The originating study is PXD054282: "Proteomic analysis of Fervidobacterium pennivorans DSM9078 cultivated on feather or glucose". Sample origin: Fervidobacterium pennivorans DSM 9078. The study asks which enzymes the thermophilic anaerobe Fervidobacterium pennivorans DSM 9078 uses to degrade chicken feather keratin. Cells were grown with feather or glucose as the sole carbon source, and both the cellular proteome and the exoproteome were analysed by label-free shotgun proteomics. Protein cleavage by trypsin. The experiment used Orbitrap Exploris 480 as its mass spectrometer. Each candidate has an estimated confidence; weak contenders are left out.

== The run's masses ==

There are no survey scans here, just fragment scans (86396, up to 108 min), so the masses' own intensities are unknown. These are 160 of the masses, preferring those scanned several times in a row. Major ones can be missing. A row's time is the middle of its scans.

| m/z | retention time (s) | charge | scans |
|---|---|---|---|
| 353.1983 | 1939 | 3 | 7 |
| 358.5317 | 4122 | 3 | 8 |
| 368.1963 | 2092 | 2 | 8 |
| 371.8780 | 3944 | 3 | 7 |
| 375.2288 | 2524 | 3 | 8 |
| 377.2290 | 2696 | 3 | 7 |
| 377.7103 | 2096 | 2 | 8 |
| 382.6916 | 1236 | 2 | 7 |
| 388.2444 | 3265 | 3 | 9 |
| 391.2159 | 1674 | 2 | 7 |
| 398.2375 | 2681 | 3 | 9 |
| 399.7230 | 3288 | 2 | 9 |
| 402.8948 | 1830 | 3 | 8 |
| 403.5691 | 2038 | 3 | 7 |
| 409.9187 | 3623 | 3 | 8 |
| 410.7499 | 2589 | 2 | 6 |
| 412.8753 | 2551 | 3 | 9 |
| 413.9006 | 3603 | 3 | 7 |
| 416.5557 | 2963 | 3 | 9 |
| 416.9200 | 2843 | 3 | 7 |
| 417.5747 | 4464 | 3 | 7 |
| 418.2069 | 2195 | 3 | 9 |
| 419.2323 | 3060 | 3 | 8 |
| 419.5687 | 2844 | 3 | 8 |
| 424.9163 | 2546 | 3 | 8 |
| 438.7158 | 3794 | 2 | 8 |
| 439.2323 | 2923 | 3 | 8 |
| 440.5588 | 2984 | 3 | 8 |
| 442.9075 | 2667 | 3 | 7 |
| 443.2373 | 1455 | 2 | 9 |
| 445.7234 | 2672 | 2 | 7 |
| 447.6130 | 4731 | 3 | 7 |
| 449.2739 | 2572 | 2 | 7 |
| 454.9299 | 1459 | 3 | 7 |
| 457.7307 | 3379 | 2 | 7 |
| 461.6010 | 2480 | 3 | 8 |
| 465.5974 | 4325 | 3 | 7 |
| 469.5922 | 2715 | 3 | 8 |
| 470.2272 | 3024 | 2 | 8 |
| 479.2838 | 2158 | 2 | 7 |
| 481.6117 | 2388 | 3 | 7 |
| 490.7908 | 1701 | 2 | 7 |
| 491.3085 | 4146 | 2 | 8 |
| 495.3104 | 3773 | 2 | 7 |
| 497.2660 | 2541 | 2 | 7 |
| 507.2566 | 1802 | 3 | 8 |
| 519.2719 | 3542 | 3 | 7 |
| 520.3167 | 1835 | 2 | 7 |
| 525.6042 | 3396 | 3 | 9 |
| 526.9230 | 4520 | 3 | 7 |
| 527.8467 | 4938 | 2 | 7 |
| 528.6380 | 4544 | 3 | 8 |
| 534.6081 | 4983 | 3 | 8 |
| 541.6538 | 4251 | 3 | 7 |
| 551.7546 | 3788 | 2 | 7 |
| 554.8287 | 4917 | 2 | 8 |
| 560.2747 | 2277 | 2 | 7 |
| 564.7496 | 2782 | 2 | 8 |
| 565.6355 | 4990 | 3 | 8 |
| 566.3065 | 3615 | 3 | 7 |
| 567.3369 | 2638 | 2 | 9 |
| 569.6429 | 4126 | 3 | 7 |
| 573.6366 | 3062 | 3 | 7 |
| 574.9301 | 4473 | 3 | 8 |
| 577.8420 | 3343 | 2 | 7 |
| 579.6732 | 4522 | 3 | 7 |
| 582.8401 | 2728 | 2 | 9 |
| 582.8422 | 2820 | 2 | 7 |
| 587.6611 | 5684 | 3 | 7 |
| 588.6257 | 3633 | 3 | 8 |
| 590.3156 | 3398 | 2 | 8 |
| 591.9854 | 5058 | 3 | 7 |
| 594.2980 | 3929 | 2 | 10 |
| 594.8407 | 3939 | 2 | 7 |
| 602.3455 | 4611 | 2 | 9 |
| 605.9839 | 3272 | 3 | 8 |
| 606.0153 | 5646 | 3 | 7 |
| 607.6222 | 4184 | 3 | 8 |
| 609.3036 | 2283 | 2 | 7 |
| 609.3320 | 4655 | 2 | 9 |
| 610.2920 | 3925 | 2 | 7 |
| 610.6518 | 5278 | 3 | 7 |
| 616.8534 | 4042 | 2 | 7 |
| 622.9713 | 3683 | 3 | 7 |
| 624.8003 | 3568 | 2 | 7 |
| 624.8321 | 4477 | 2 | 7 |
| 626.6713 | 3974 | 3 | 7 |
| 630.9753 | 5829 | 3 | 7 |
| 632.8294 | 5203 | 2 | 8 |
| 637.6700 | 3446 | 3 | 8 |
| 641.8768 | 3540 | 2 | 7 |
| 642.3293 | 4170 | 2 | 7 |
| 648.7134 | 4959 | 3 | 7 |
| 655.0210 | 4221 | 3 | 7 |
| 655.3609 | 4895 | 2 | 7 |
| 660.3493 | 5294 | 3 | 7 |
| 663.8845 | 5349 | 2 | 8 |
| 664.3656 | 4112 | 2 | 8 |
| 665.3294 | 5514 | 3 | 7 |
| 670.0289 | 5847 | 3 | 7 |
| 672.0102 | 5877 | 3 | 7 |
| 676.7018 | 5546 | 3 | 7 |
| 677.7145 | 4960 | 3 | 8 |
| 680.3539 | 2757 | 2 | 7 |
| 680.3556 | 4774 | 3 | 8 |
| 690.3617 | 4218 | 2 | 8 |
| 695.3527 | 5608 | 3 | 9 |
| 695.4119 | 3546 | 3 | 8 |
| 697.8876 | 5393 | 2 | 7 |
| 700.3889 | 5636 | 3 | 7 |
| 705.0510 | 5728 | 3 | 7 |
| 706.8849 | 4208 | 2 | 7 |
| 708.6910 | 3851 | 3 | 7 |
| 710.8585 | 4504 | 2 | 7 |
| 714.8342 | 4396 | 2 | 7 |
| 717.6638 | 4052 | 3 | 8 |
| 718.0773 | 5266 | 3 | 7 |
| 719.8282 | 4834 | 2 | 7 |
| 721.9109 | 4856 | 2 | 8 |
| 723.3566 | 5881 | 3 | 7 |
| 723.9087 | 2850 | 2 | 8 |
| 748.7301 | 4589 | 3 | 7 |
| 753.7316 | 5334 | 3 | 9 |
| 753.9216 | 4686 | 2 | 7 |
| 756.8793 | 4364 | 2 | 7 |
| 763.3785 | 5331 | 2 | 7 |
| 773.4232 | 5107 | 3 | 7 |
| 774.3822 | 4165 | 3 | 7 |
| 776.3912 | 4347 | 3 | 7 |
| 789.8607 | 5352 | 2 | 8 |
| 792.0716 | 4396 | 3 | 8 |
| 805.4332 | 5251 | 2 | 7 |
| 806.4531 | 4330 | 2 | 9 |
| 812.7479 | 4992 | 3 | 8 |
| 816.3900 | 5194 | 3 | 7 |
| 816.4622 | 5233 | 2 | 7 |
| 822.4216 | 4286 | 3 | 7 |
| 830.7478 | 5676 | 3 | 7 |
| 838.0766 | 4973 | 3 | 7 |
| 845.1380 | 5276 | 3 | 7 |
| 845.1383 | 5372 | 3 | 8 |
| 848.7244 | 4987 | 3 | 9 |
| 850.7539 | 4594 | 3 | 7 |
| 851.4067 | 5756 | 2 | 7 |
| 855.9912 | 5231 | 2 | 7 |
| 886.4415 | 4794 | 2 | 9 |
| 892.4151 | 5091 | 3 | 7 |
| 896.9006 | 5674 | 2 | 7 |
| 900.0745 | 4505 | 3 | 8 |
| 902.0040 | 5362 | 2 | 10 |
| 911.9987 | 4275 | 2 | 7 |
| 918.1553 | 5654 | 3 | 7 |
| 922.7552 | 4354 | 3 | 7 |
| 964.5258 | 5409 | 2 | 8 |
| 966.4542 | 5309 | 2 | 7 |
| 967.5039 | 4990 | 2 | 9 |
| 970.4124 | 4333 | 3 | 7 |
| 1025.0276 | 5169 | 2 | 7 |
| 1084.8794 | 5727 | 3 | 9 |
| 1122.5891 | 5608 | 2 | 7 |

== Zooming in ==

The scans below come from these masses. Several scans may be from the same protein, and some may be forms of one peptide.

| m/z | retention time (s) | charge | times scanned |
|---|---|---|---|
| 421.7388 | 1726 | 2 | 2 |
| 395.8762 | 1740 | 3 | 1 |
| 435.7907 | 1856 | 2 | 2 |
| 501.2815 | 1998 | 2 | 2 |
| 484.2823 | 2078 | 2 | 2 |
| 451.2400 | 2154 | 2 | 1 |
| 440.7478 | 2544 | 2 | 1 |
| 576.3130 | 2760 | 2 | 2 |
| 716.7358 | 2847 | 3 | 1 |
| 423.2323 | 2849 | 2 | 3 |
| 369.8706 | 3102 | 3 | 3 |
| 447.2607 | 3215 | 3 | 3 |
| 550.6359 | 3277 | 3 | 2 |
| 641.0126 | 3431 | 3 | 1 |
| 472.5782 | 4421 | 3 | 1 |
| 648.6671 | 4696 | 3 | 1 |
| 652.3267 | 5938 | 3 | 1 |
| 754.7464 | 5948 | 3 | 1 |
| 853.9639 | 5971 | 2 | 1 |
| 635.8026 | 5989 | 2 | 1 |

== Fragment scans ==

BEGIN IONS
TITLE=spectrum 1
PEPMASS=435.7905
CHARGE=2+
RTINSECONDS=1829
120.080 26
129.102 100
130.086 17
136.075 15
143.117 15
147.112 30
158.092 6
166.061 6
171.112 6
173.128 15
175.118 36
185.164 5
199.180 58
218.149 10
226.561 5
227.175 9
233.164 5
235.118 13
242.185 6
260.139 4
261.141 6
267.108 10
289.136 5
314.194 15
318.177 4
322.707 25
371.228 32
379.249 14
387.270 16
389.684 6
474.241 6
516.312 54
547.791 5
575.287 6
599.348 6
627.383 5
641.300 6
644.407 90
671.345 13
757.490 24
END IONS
Ions assigned: y1-NH3 at 158.092; y1 at 175.118; a2 at 199.180; b2 at 227.175; internal-LK at 242.185; y5-NH3++ at 314.194; y5++ at 322.707; internal-LKE at 371.228; y6++ at 379.249; y3 at 387.270; y4 at 516.312; y5-NH3 at 627.383; y5 at 644.407; y6 at 757.490
Best candidate: LLKELVR
Conf.: 90%

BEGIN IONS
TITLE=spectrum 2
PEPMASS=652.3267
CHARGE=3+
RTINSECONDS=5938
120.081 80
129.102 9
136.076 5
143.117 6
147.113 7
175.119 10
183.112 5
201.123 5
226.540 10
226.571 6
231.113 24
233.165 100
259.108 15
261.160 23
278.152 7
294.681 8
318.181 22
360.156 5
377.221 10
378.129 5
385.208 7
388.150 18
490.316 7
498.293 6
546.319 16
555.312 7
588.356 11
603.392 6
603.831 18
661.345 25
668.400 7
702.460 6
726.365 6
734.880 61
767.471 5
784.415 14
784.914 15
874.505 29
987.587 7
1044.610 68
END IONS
Ions assigned: imm(F) at 120.081; y1 at 175.119; a2 at 231.113; internal-FI-CO at 233.165; b2 at 259.108; internal-FI at 261.160; y5++ at 294.681; a3 at 360.156; internal-FDD at 378.129; b3 at 388.150; y9++ at 546.319; y5 at 588.356; y10++ at 603.831; y11++ at 661.345; y12-NH3++ at 726.365; y12++ at 734.880; y13++ at 784.415; y13++ M+1 at 784.914
Best candidate: [Gln->pyro-Glu]-QFEVFDDFIKDVGTRR
Conf.: 99%

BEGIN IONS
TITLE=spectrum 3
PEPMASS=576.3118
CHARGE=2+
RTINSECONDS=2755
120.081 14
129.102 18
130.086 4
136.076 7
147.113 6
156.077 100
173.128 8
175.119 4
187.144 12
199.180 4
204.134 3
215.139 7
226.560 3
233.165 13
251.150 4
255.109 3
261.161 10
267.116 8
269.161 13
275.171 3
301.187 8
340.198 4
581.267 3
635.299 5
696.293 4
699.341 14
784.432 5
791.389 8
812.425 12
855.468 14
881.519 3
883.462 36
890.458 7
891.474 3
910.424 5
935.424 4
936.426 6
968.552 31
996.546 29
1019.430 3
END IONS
Ions assigned: y1 at 156.077; y2-H2O at 251.150; b2-NH3 at 255.109; y2 at 269.161; y3 at 340.198; b6 at 699.341; a7 at 784.432; b7 at 812.425; a8 at 855.468; b8 at 883.462; a9 at 968.552; b9 at 996.546
Best candidate: DRIENALALH
Conf.: 80%
Not ruled out: none of these (20%)

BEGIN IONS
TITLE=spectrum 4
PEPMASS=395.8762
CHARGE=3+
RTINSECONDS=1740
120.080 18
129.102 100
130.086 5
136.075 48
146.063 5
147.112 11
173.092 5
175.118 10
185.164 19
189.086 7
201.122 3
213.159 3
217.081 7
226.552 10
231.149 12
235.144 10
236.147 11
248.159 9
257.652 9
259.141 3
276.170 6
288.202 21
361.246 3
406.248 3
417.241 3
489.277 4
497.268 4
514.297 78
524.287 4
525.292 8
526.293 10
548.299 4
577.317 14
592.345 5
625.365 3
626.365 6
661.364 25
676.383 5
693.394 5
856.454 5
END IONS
Ions assigned: y1-H2O at 129.102; y1-NH3 at 130.086; imm(Y) at 136.075; y1 at 147.112; b2 at 201.122; y3 at 406.248; y6 at 693.394; y7 at 856.454
Best candidate: LSEYSSIMKK
Conf.: 70%
Not ruled out: none of these (30%)

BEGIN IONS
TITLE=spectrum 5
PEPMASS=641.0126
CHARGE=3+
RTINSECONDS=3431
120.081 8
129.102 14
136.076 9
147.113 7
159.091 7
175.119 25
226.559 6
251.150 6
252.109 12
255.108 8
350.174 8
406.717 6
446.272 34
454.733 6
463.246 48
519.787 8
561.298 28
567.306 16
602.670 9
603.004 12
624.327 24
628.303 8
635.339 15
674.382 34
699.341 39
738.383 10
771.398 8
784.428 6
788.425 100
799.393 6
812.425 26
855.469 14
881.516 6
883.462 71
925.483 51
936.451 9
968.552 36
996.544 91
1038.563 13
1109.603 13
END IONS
Ions assigned: y1 at 175.119; internal-LH at 251.150; internal-HN at 252.109; b2-NH3 at 255.108; b6++ at 350.174; b7++ at 406.717; y4 at 446.272; y8-NH3++ at 454.733; y8++ at 463.246; y9++ at 519.787; y5 at 561.298; b10++ at 567.306; y16+++ at 602.670; y16+++ M+1 at 603.004; b11++ at 624.327; b5 at 628.303; precursor-NH3+++ at 635.339; y6 at 674.382; b6 at 699.341; b13++ at 738.383; y7-NH3 at 771.398; a7 at 784.428; y7 at 788.425; b7 at 812.425; a8 at 855.469; b8 at 883.462; y8 at 925.483; a9 at 968.552; b9 at 996.544; y9 at 1038.563; y10 at 1109.603
Best candidate: DRIENALALHNIDATVR
Conf.: 99%

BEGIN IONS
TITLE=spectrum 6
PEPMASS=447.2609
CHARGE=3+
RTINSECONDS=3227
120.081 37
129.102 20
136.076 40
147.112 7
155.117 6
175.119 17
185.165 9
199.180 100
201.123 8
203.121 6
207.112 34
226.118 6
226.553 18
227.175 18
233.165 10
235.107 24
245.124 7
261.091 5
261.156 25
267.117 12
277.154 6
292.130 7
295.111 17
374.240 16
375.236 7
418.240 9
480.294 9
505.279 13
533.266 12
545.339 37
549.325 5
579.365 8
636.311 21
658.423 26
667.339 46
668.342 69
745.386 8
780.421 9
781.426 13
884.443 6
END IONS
Ions assigned: y1 at 175.119; y4 at 418.240; b4-H2O at 480.294; y5 at 533.266; y10++ at 549.325; b5-H2O at 579.365
Best candidate: ELVRVPLDSVGR
Conf.: 90%

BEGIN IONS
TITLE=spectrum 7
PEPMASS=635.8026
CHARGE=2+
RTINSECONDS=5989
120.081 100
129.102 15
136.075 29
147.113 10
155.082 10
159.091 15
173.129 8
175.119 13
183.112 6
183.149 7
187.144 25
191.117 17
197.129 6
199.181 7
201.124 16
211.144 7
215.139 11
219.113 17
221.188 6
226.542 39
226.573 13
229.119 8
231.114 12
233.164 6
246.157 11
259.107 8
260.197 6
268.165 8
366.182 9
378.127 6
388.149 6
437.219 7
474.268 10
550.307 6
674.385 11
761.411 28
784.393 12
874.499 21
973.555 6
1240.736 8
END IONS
Ions assigned: imm(F) at 120.081; y1-H2O at 129.102; y1 at 147.113; a2 at 231.114; b2 at 259.107; y2 at 260.197; internal-FDD at 378.127; b3 at 388.149; y6 at 784.393
Best candidate: [Gln->pyro-Glu]-QFEVFDDFIK
Conf.: 99%

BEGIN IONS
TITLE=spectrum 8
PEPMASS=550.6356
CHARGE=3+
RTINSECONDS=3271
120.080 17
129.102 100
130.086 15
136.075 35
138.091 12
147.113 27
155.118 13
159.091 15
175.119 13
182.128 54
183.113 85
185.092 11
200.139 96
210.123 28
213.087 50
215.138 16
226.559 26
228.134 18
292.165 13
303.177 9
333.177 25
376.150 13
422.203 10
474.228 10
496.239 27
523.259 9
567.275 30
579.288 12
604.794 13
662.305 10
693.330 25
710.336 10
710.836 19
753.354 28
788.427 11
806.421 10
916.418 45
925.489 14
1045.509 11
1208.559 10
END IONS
Compared with scan 5, the neutral mass is about 271.13 Da lighter. Recurring here: that scan's y1, y7 and y8.
Ions assigned: y1 at 175.119; a2 at 215.138; y7 at 788.427; y8 at 925.489
Best candidate: IENALALHNIDATVR
Conf.: 60%
Not ruled out: none of these (40%)
Probably co-isolated: QVPDYKYWAYGEK, charge 3, m/z 549.60; its peaks: y1 at 147.113; b2 at 228.134; y3 at 333.177; y4 at 496.239; y5 at 567.275; y6 at 753.354; y7 at 916.418

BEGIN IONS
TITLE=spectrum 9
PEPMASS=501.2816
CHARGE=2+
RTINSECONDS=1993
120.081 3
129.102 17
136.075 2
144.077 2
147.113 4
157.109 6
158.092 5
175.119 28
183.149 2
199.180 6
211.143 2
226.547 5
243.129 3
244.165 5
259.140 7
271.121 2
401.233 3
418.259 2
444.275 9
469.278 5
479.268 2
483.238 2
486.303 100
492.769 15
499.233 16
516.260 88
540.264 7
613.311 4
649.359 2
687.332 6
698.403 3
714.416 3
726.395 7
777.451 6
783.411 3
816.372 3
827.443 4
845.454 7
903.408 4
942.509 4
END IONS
Ions assigned: y1-H2O at 157.109; y1-NH3 at 158.092; y1 at 175.119; internal-PL-CO at 183.149; internal-PL at 211.143; y2-NH3 at 259.140; b2-NH3 at 271.121; b3 at 401.233; y4-NH3 at 469.278; y4 at 486.303; precursor-NH3++ at 492.769; b4-NH3 at 499.233; b4 at 516.260; b5 at 613.311; a6 at 698.403; y6 at 714.416; b6 at 726.395; b7 at 827.443; y7 at 845.454
Best candidate: RMIDPLTR
Conf.: 99%

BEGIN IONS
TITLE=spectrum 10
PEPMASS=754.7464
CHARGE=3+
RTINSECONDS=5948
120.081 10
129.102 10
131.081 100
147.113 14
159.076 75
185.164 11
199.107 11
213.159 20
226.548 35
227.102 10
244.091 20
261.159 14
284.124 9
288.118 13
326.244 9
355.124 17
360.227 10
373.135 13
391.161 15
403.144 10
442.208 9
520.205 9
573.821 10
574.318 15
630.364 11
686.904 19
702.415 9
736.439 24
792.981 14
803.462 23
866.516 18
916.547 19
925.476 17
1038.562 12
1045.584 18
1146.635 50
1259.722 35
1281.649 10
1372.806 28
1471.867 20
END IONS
Ions assigned: imm(F) at 120.081; y1-H2O at 129.102; a2 at 131.081; y1 at 147.113; b2 at 159.076; internal-IV-CO at 185.164; internal-IV at 213.159; internal-DQ at 244.091; internal-FI at 261.159; b3 at 288.118; internal-IVL at 326.244; internal-EDQ-H2O at 355.124; internal-FIV at 360.227; internal-EDQ at 373.135; internal-DQF at 391.161; b4 at 403.144; internal-EDQF at 520.205; y10++ at 573.821; y5 at 574.318; y11++ at 630.364; y12++ at 686.904; y6 at 702.415; y13++ at 736.439; y14++ at 792.981; y7 at 803.462; y15++ at 866.516; y8 at 916.547; y9 at 1045.584; y10 at 1146.635; y11 at 1259.722; y12 at 1372.806; y13 at 1471.867
Best candidate: SAEDQFIVLLTEITKENALK
Conf.: 99%

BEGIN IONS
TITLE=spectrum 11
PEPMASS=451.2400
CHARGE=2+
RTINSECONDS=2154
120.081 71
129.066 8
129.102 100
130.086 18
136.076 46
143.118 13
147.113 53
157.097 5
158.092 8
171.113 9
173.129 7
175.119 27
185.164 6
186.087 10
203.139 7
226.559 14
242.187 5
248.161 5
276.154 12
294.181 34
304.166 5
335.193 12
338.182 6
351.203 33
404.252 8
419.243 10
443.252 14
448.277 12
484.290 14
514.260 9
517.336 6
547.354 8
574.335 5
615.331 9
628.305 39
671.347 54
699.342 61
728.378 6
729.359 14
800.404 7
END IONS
Ions assigned: y2 at 203.139; b4 at 514.260; b5 at 628.305; a6 at 671.347; b6 at 699.342
Best candidate: DRIENALA
Conf.: 55%
Not ruled out: none of these (45%)

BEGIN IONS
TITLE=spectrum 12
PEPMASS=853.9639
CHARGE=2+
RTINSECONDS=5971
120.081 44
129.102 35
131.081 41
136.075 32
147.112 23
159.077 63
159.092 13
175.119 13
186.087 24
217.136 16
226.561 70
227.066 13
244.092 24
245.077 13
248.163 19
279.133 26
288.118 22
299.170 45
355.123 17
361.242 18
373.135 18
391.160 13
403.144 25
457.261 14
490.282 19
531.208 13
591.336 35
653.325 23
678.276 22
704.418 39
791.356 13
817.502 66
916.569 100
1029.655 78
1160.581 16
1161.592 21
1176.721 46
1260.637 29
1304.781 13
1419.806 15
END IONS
Relative to scan 10, this peptide measures about 555.30 Da lighter. The peaks in common include that scan's b2, b3, b4 and y1. Shifted by that mass: scan 10's y7 to 248.163 (y2 here), y8 to 361.242 (y3 here), y9 to 490.282 (y4 here), y10 to 591.336 (y5 here), y11 to 704.418 (y6 here).
Ions assigned: imm(F) at 120.081; y1-H2O at 129.102; a2 at 131.081; y1 at 147.112; b2 at 159.077; internal-ED-H2O at 227.066; internal-DQ at 244.092; internal-ED at 245.077; y2 at 248.163; b3 at 288.118; internal-EDQ-H2O at 355.123; y3 at 361.242; internal-EDQ at 373.135; internal-DQF at 391.160; b4 at 403.144; internal-LLTE at 457.261; y4 at 490.282; b5 at 531.208; y5 at 591.336; b6 at 678.276; y6 at 704.418; b7 at 791.356; y7 at 817.502; y8 at 916.569; y9 at 1029.655; y10 at 1176.721; y11 at 1304.781; y12 at 1419.806
Best candidate: SAEDQFIVLLTEITK
Conf.: 99%

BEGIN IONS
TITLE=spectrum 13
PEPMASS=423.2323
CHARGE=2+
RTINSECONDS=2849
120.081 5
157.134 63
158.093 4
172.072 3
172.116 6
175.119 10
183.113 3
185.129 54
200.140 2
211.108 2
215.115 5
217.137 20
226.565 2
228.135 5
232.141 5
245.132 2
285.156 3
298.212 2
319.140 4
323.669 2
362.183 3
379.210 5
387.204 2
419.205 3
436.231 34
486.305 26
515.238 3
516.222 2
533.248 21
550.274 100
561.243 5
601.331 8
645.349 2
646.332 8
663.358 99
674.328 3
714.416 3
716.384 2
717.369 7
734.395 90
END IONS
Relative to scan 9, this peptide measures about 156.10 Da lighter. Recurring here: that scan's y1, y4 and y6. Moved by the same mass: scan 9's b3 to 245.132 (b2 here).
Ions assigned: y1-NH3 at 158.093; y1 at 175.119; a2 at 217.137; b2 at 245.132; y4 at 486.305; y5 at 601.331; y6 at 714.416
Best candidate: MIDPLTR
Conf.: 90%

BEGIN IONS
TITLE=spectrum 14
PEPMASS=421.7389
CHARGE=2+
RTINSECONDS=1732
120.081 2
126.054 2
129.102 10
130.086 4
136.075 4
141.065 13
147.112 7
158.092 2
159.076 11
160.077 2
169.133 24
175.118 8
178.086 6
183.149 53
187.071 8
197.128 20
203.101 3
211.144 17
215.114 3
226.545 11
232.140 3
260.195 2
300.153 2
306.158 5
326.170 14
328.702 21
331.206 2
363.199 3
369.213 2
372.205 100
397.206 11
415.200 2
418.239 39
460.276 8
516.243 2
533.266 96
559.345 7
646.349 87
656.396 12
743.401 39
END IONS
Relative to scan 6, this peptide measures about 497.30 Da lighter. The peaks in common include scan 6's y1, y4 and y5.
Ions assigned: y1-NH3 at 158.092; a2 at 169.133; y1 at 175.118; internal-PL-CO at 183.149; b2 at 197.128; internal-PL at 211.144; y2-NH3 at 215.114; y2 at 232.140; internal-PLD at 326.170; y3 at 331.206; y7-H2O++ at 363.199; y7++ at 372.205; y4 at 418.239; y5-NH3 at 516.243; y5 at 533.266; y6 at 646.349; y7 at 743.401
Best candidate: VPLDSVGR
Conf.: 99%

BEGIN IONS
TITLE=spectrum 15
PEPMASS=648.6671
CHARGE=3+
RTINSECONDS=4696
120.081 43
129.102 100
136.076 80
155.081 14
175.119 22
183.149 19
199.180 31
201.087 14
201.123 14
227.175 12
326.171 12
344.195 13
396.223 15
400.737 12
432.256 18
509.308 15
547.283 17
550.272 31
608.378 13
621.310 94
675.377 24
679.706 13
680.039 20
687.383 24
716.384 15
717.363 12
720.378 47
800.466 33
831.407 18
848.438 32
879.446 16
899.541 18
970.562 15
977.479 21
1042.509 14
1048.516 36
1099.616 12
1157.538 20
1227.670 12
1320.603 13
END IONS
Ions assigned: b2-H2O++ at 120.081; y1 at 175.119; y4 at 432.256; y5 at 547.283; y6 at 675.377
Best candidate: KQFEVFDDFIKDVGTR
Conf.: 90%

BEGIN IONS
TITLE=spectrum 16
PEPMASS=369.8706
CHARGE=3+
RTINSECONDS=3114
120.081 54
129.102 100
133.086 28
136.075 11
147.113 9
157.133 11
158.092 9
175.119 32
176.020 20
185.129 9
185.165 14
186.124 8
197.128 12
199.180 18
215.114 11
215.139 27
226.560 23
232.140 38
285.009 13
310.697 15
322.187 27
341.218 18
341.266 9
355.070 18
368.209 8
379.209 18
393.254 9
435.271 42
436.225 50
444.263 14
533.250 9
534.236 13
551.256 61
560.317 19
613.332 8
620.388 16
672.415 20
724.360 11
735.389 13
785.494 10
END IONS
Ions assigned: none
Best candidate: no peptide assigned

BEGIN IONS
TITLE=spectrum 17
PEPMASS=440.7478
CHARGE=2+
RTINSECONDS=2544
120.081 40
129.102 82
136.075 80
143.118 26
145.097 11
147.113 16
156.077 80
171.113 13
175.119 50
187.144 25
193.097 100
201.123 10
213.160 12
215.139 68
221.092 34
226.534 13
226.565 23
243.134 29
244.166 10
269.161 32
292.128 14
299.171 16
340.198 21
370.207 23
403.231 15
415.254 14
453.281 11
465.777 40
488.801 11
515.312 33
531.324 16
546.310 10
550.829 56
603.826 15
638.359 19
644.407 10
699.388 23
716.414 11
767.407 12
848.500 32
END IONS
Ions assigned: y1 at 156.077; a2 at 215.139; b2 at 243.134; y2 at 269.161; internal-NAL at 299.171; y3 at 340.198; internal-NALA at 370.207; y4 at 453.281; y6 at 638.359; y7 at 767.407
Best candidate: IENALALH
Conf.: 99%

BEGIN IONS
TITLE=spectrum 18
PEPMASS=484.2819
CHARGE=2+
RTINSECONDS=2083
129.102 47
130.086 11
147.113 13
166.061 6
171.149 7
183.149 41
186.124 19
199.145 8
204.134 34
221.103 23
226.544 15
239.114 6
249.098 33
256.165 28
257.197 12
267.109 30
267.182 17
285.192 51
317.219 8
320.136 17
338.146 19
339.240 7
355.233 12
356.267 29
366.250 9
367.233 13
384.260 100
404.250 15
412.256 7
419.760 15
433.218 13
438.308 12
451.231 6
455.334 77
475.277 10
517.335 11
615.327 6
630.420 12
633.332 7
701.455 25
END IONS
Ions assigned: y1-H2O at 129.102; y1-NH3 at 130.086; y1 at 147.113; y2-H2O at 186.124; y2 at 204.134; a2 at 239.114; b2-H2O at 249.098; b2 at 267.109; y3 at 317.219; b3-H2O at 320.136; b3 at 338.146; y4 at 404.250; y8++ at 419.760; b4-H2O at 433.218; b4 at 451.231; precursor-H2O++ at 475.277; y5 at 517.335; y6 at 630.420; b6-H2O at 633.332; y7 at 701.455
Best candidate: EHALLSIGK
Conf.: 99%

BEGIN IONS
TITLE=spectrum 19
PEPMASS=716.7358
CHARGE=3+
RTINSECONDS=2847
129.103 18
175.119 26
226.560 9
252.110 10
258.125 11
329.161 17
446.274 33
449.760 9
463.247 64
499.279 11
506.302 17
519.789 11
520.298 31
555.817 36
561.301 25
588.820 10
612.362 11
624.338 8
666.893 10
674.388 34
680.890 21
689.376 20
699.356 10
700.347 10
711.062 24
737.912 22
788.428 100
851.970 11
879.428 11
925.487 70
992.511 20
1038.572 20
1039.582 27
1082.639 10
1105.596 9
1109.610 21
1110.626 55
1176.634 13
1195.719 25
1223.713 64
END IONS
Against scan 5, this peptide measures about 227.17 Da heavier. The peaks in common include that scan's y5, y6, y7, y8, y8++, y9, y9++ and y10. Shifted by that mass, divided by the ion's charge: that scan's b7 to 1039.582 (b9 here), b7++ to 520.298 (b9++ here), b8 to 1110.626 (b10 here), b9 to 1223.713 (b11 here), b10++ to 680.890 (b12++ here).
Ions assigned: y1 at 175.119; internal-HN at 252.110; y4 at 446.274; y8++ at 463.247; y9++ at 519.789; b9++ at 520.298; b10++ at 555.817; y5 at 561.301; b11++ at 612.362; y6 at 674.388; b12++ at 680.890; precursor-NH3+++ at 711.062; b13++ at 737.912; y7 at 788.428; b15++ at 851.970; y8 at 925.487; y9 at 1038.572; b9 at 1039.582; a10 at 1082.639; y10 at 1109.610; b10 at 1110.626; a11 at 1195.719; b11 at 1223.713
Best candidate: VKDRIENALALHNIDATVR
Conf.: 90%

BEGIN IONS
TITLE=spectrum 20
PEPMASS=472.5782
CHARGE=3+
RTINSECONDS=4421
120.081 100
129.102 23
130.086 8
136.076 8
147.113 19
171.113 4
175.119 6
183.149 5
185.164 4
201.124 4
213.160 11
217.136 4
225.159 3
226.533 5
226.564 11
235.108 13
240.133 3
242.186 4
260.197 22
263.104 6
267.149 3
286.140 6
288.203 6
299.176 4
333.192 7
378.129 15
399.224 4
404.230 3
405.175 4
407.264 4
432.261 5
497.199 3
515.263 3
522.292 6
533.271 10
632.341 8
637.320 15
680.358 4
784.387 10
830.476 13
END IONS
Compared with scan 7, the neutral mass is about 145.12 Da heavier. Shared peaks include that scan's y1, y2 and y6. Moved by the same mass: scan 7's b2 to 404.230 (b3 here), b3 to 533.271 (b4 here).
Ions assigned: b2-H2O++ at 120.081; y1-H2O at 129.102; y1-NH3 at 130.086; y1 at 147.113; internal-FD-CO at 235.108; b2-NH3 at 240.133; y2-H2O at 242.186; y2 at 260.197; internal-FD at 263.104; internal-FDD at 378.129; b3 at 404.230; internal-QFE at 405.175; y3 at 407.264; b4-H2O at 515.263; y4 at 522.292; b4 at 533.271; b5 at 632.341; y5 at 637.320; y6 at 784.387
Best candidate: KQFEVFDDFIK
Conf.: 99%

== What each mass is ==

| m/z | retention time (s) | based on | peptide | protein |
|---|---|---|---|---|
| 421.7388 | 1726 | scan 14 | VPLDSVGR | Diguanylate cyclase (GGDEF) domain-containing protein (H9U9P3) |
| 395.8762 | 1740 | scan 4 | LSEYSSIMKK (uncertain) | Diguanylate cyclase (GGDEF) domain-containing protein (H9U9P3), if the peptide is right |
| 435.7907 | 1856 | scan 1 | LLKELVR | Diguanylate cyclase (GGDEF) domain-containing protein (H9U9P3) |
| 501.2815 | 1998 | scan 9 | RMIDPLTR | Diguanylate cyclase (GGDEF) domain-containing protein (H9U9P3) |
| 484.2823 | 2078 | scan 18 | EHALLSIGK | Diguanylate cyclase (GGDEF) domain-containing protein (H9U9P3) |
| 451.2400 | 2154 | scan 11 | DRIENALA (uncertain) | Diguanylate cyclase (GGDEF) domain-containing protein (H9U9P3), if the peptide is right |
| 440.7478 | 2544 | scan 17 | IENALALH | Diguanylate cyclase (GGDEF) domain-containing protein (H9U9P3) |
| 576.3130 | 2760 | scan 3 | DRIENALALH (uncertain) | Diguanylate cyclase (GGDEF) domain-containing protein (H9U9P3), if the peptide is right |
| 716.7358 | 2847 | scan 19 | VKDRIENALALHNIDATVR | Diguanylate cyclase (GGDEF) domain-containing protein (H9U9P3) |
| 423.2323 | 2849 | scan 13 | MIDPLTR | Diguanylate cyclase (GGDEF) domain-containing protein (H9U9P3) |
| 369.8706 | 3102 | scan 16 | no label | - |
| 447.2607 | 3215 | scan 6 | ELVRVPLDSVGR | Diguanylate cyclase (GGDEF) domain-containing protein (H9U9P3) |
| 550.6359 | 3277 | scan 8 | IENALALHNIDATVR (uncertain) | Diguanylate cyclase (GGDEF) domain-containing protein (H9U9P3), if the peptide is right |
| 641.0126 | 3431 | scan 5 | DRIENALALHNIDATVR | Diguanylate cyclase (GGDEF) domain-containing protein (H9U9P3) |
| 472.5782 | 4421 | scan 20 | KQFEVFDDFIK | Diguanylate cyclase (GGDEF) domain-containing protein (H9U9P3) |
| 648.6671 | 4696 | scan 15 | KQFEVFDDFIKDVGTR | Diguanylate cyclase (GGDEF) domain-containing protein (H9U9P3) |
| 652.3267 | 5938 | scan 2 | [Gln->pyro-Glu]-QFEVFDDFIKDVGTRR | Diguanylate cyclase (GGDEF) domain-containing protein (H9U9P3) |
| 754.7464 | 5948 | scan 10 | SAEDQFIVLLTEITKENALK | Diguanylate cyclase (GGDEF) domain-containing protein (H9U9P3) |
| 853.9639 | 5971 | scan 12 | SAEDQFIVLLTEITK | Diguanylate cyclase (GGDEF) domain-containing protein (H9U9P3) |
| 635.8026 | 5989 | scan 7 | [Gln->pyro-Glu]-QFEVFDDFIK | Diguanylate cyclase (GGDEF) domain-containing protein (H9U9P3) |

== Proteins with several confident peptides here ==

- Scans 1, 2, 5, 6, 7, 9, 10, 12, 13, 14, 15, 17, 18, 19 and 20: 15 peptides of Diguanylate cyclase (GGDEF) domain-containing protein (Ferpe_0074, H9U9P3). These scans cover residues 51-74 and 118-180 of its 199 residues. Scans 3, 4, 8 and 11 may belong here too.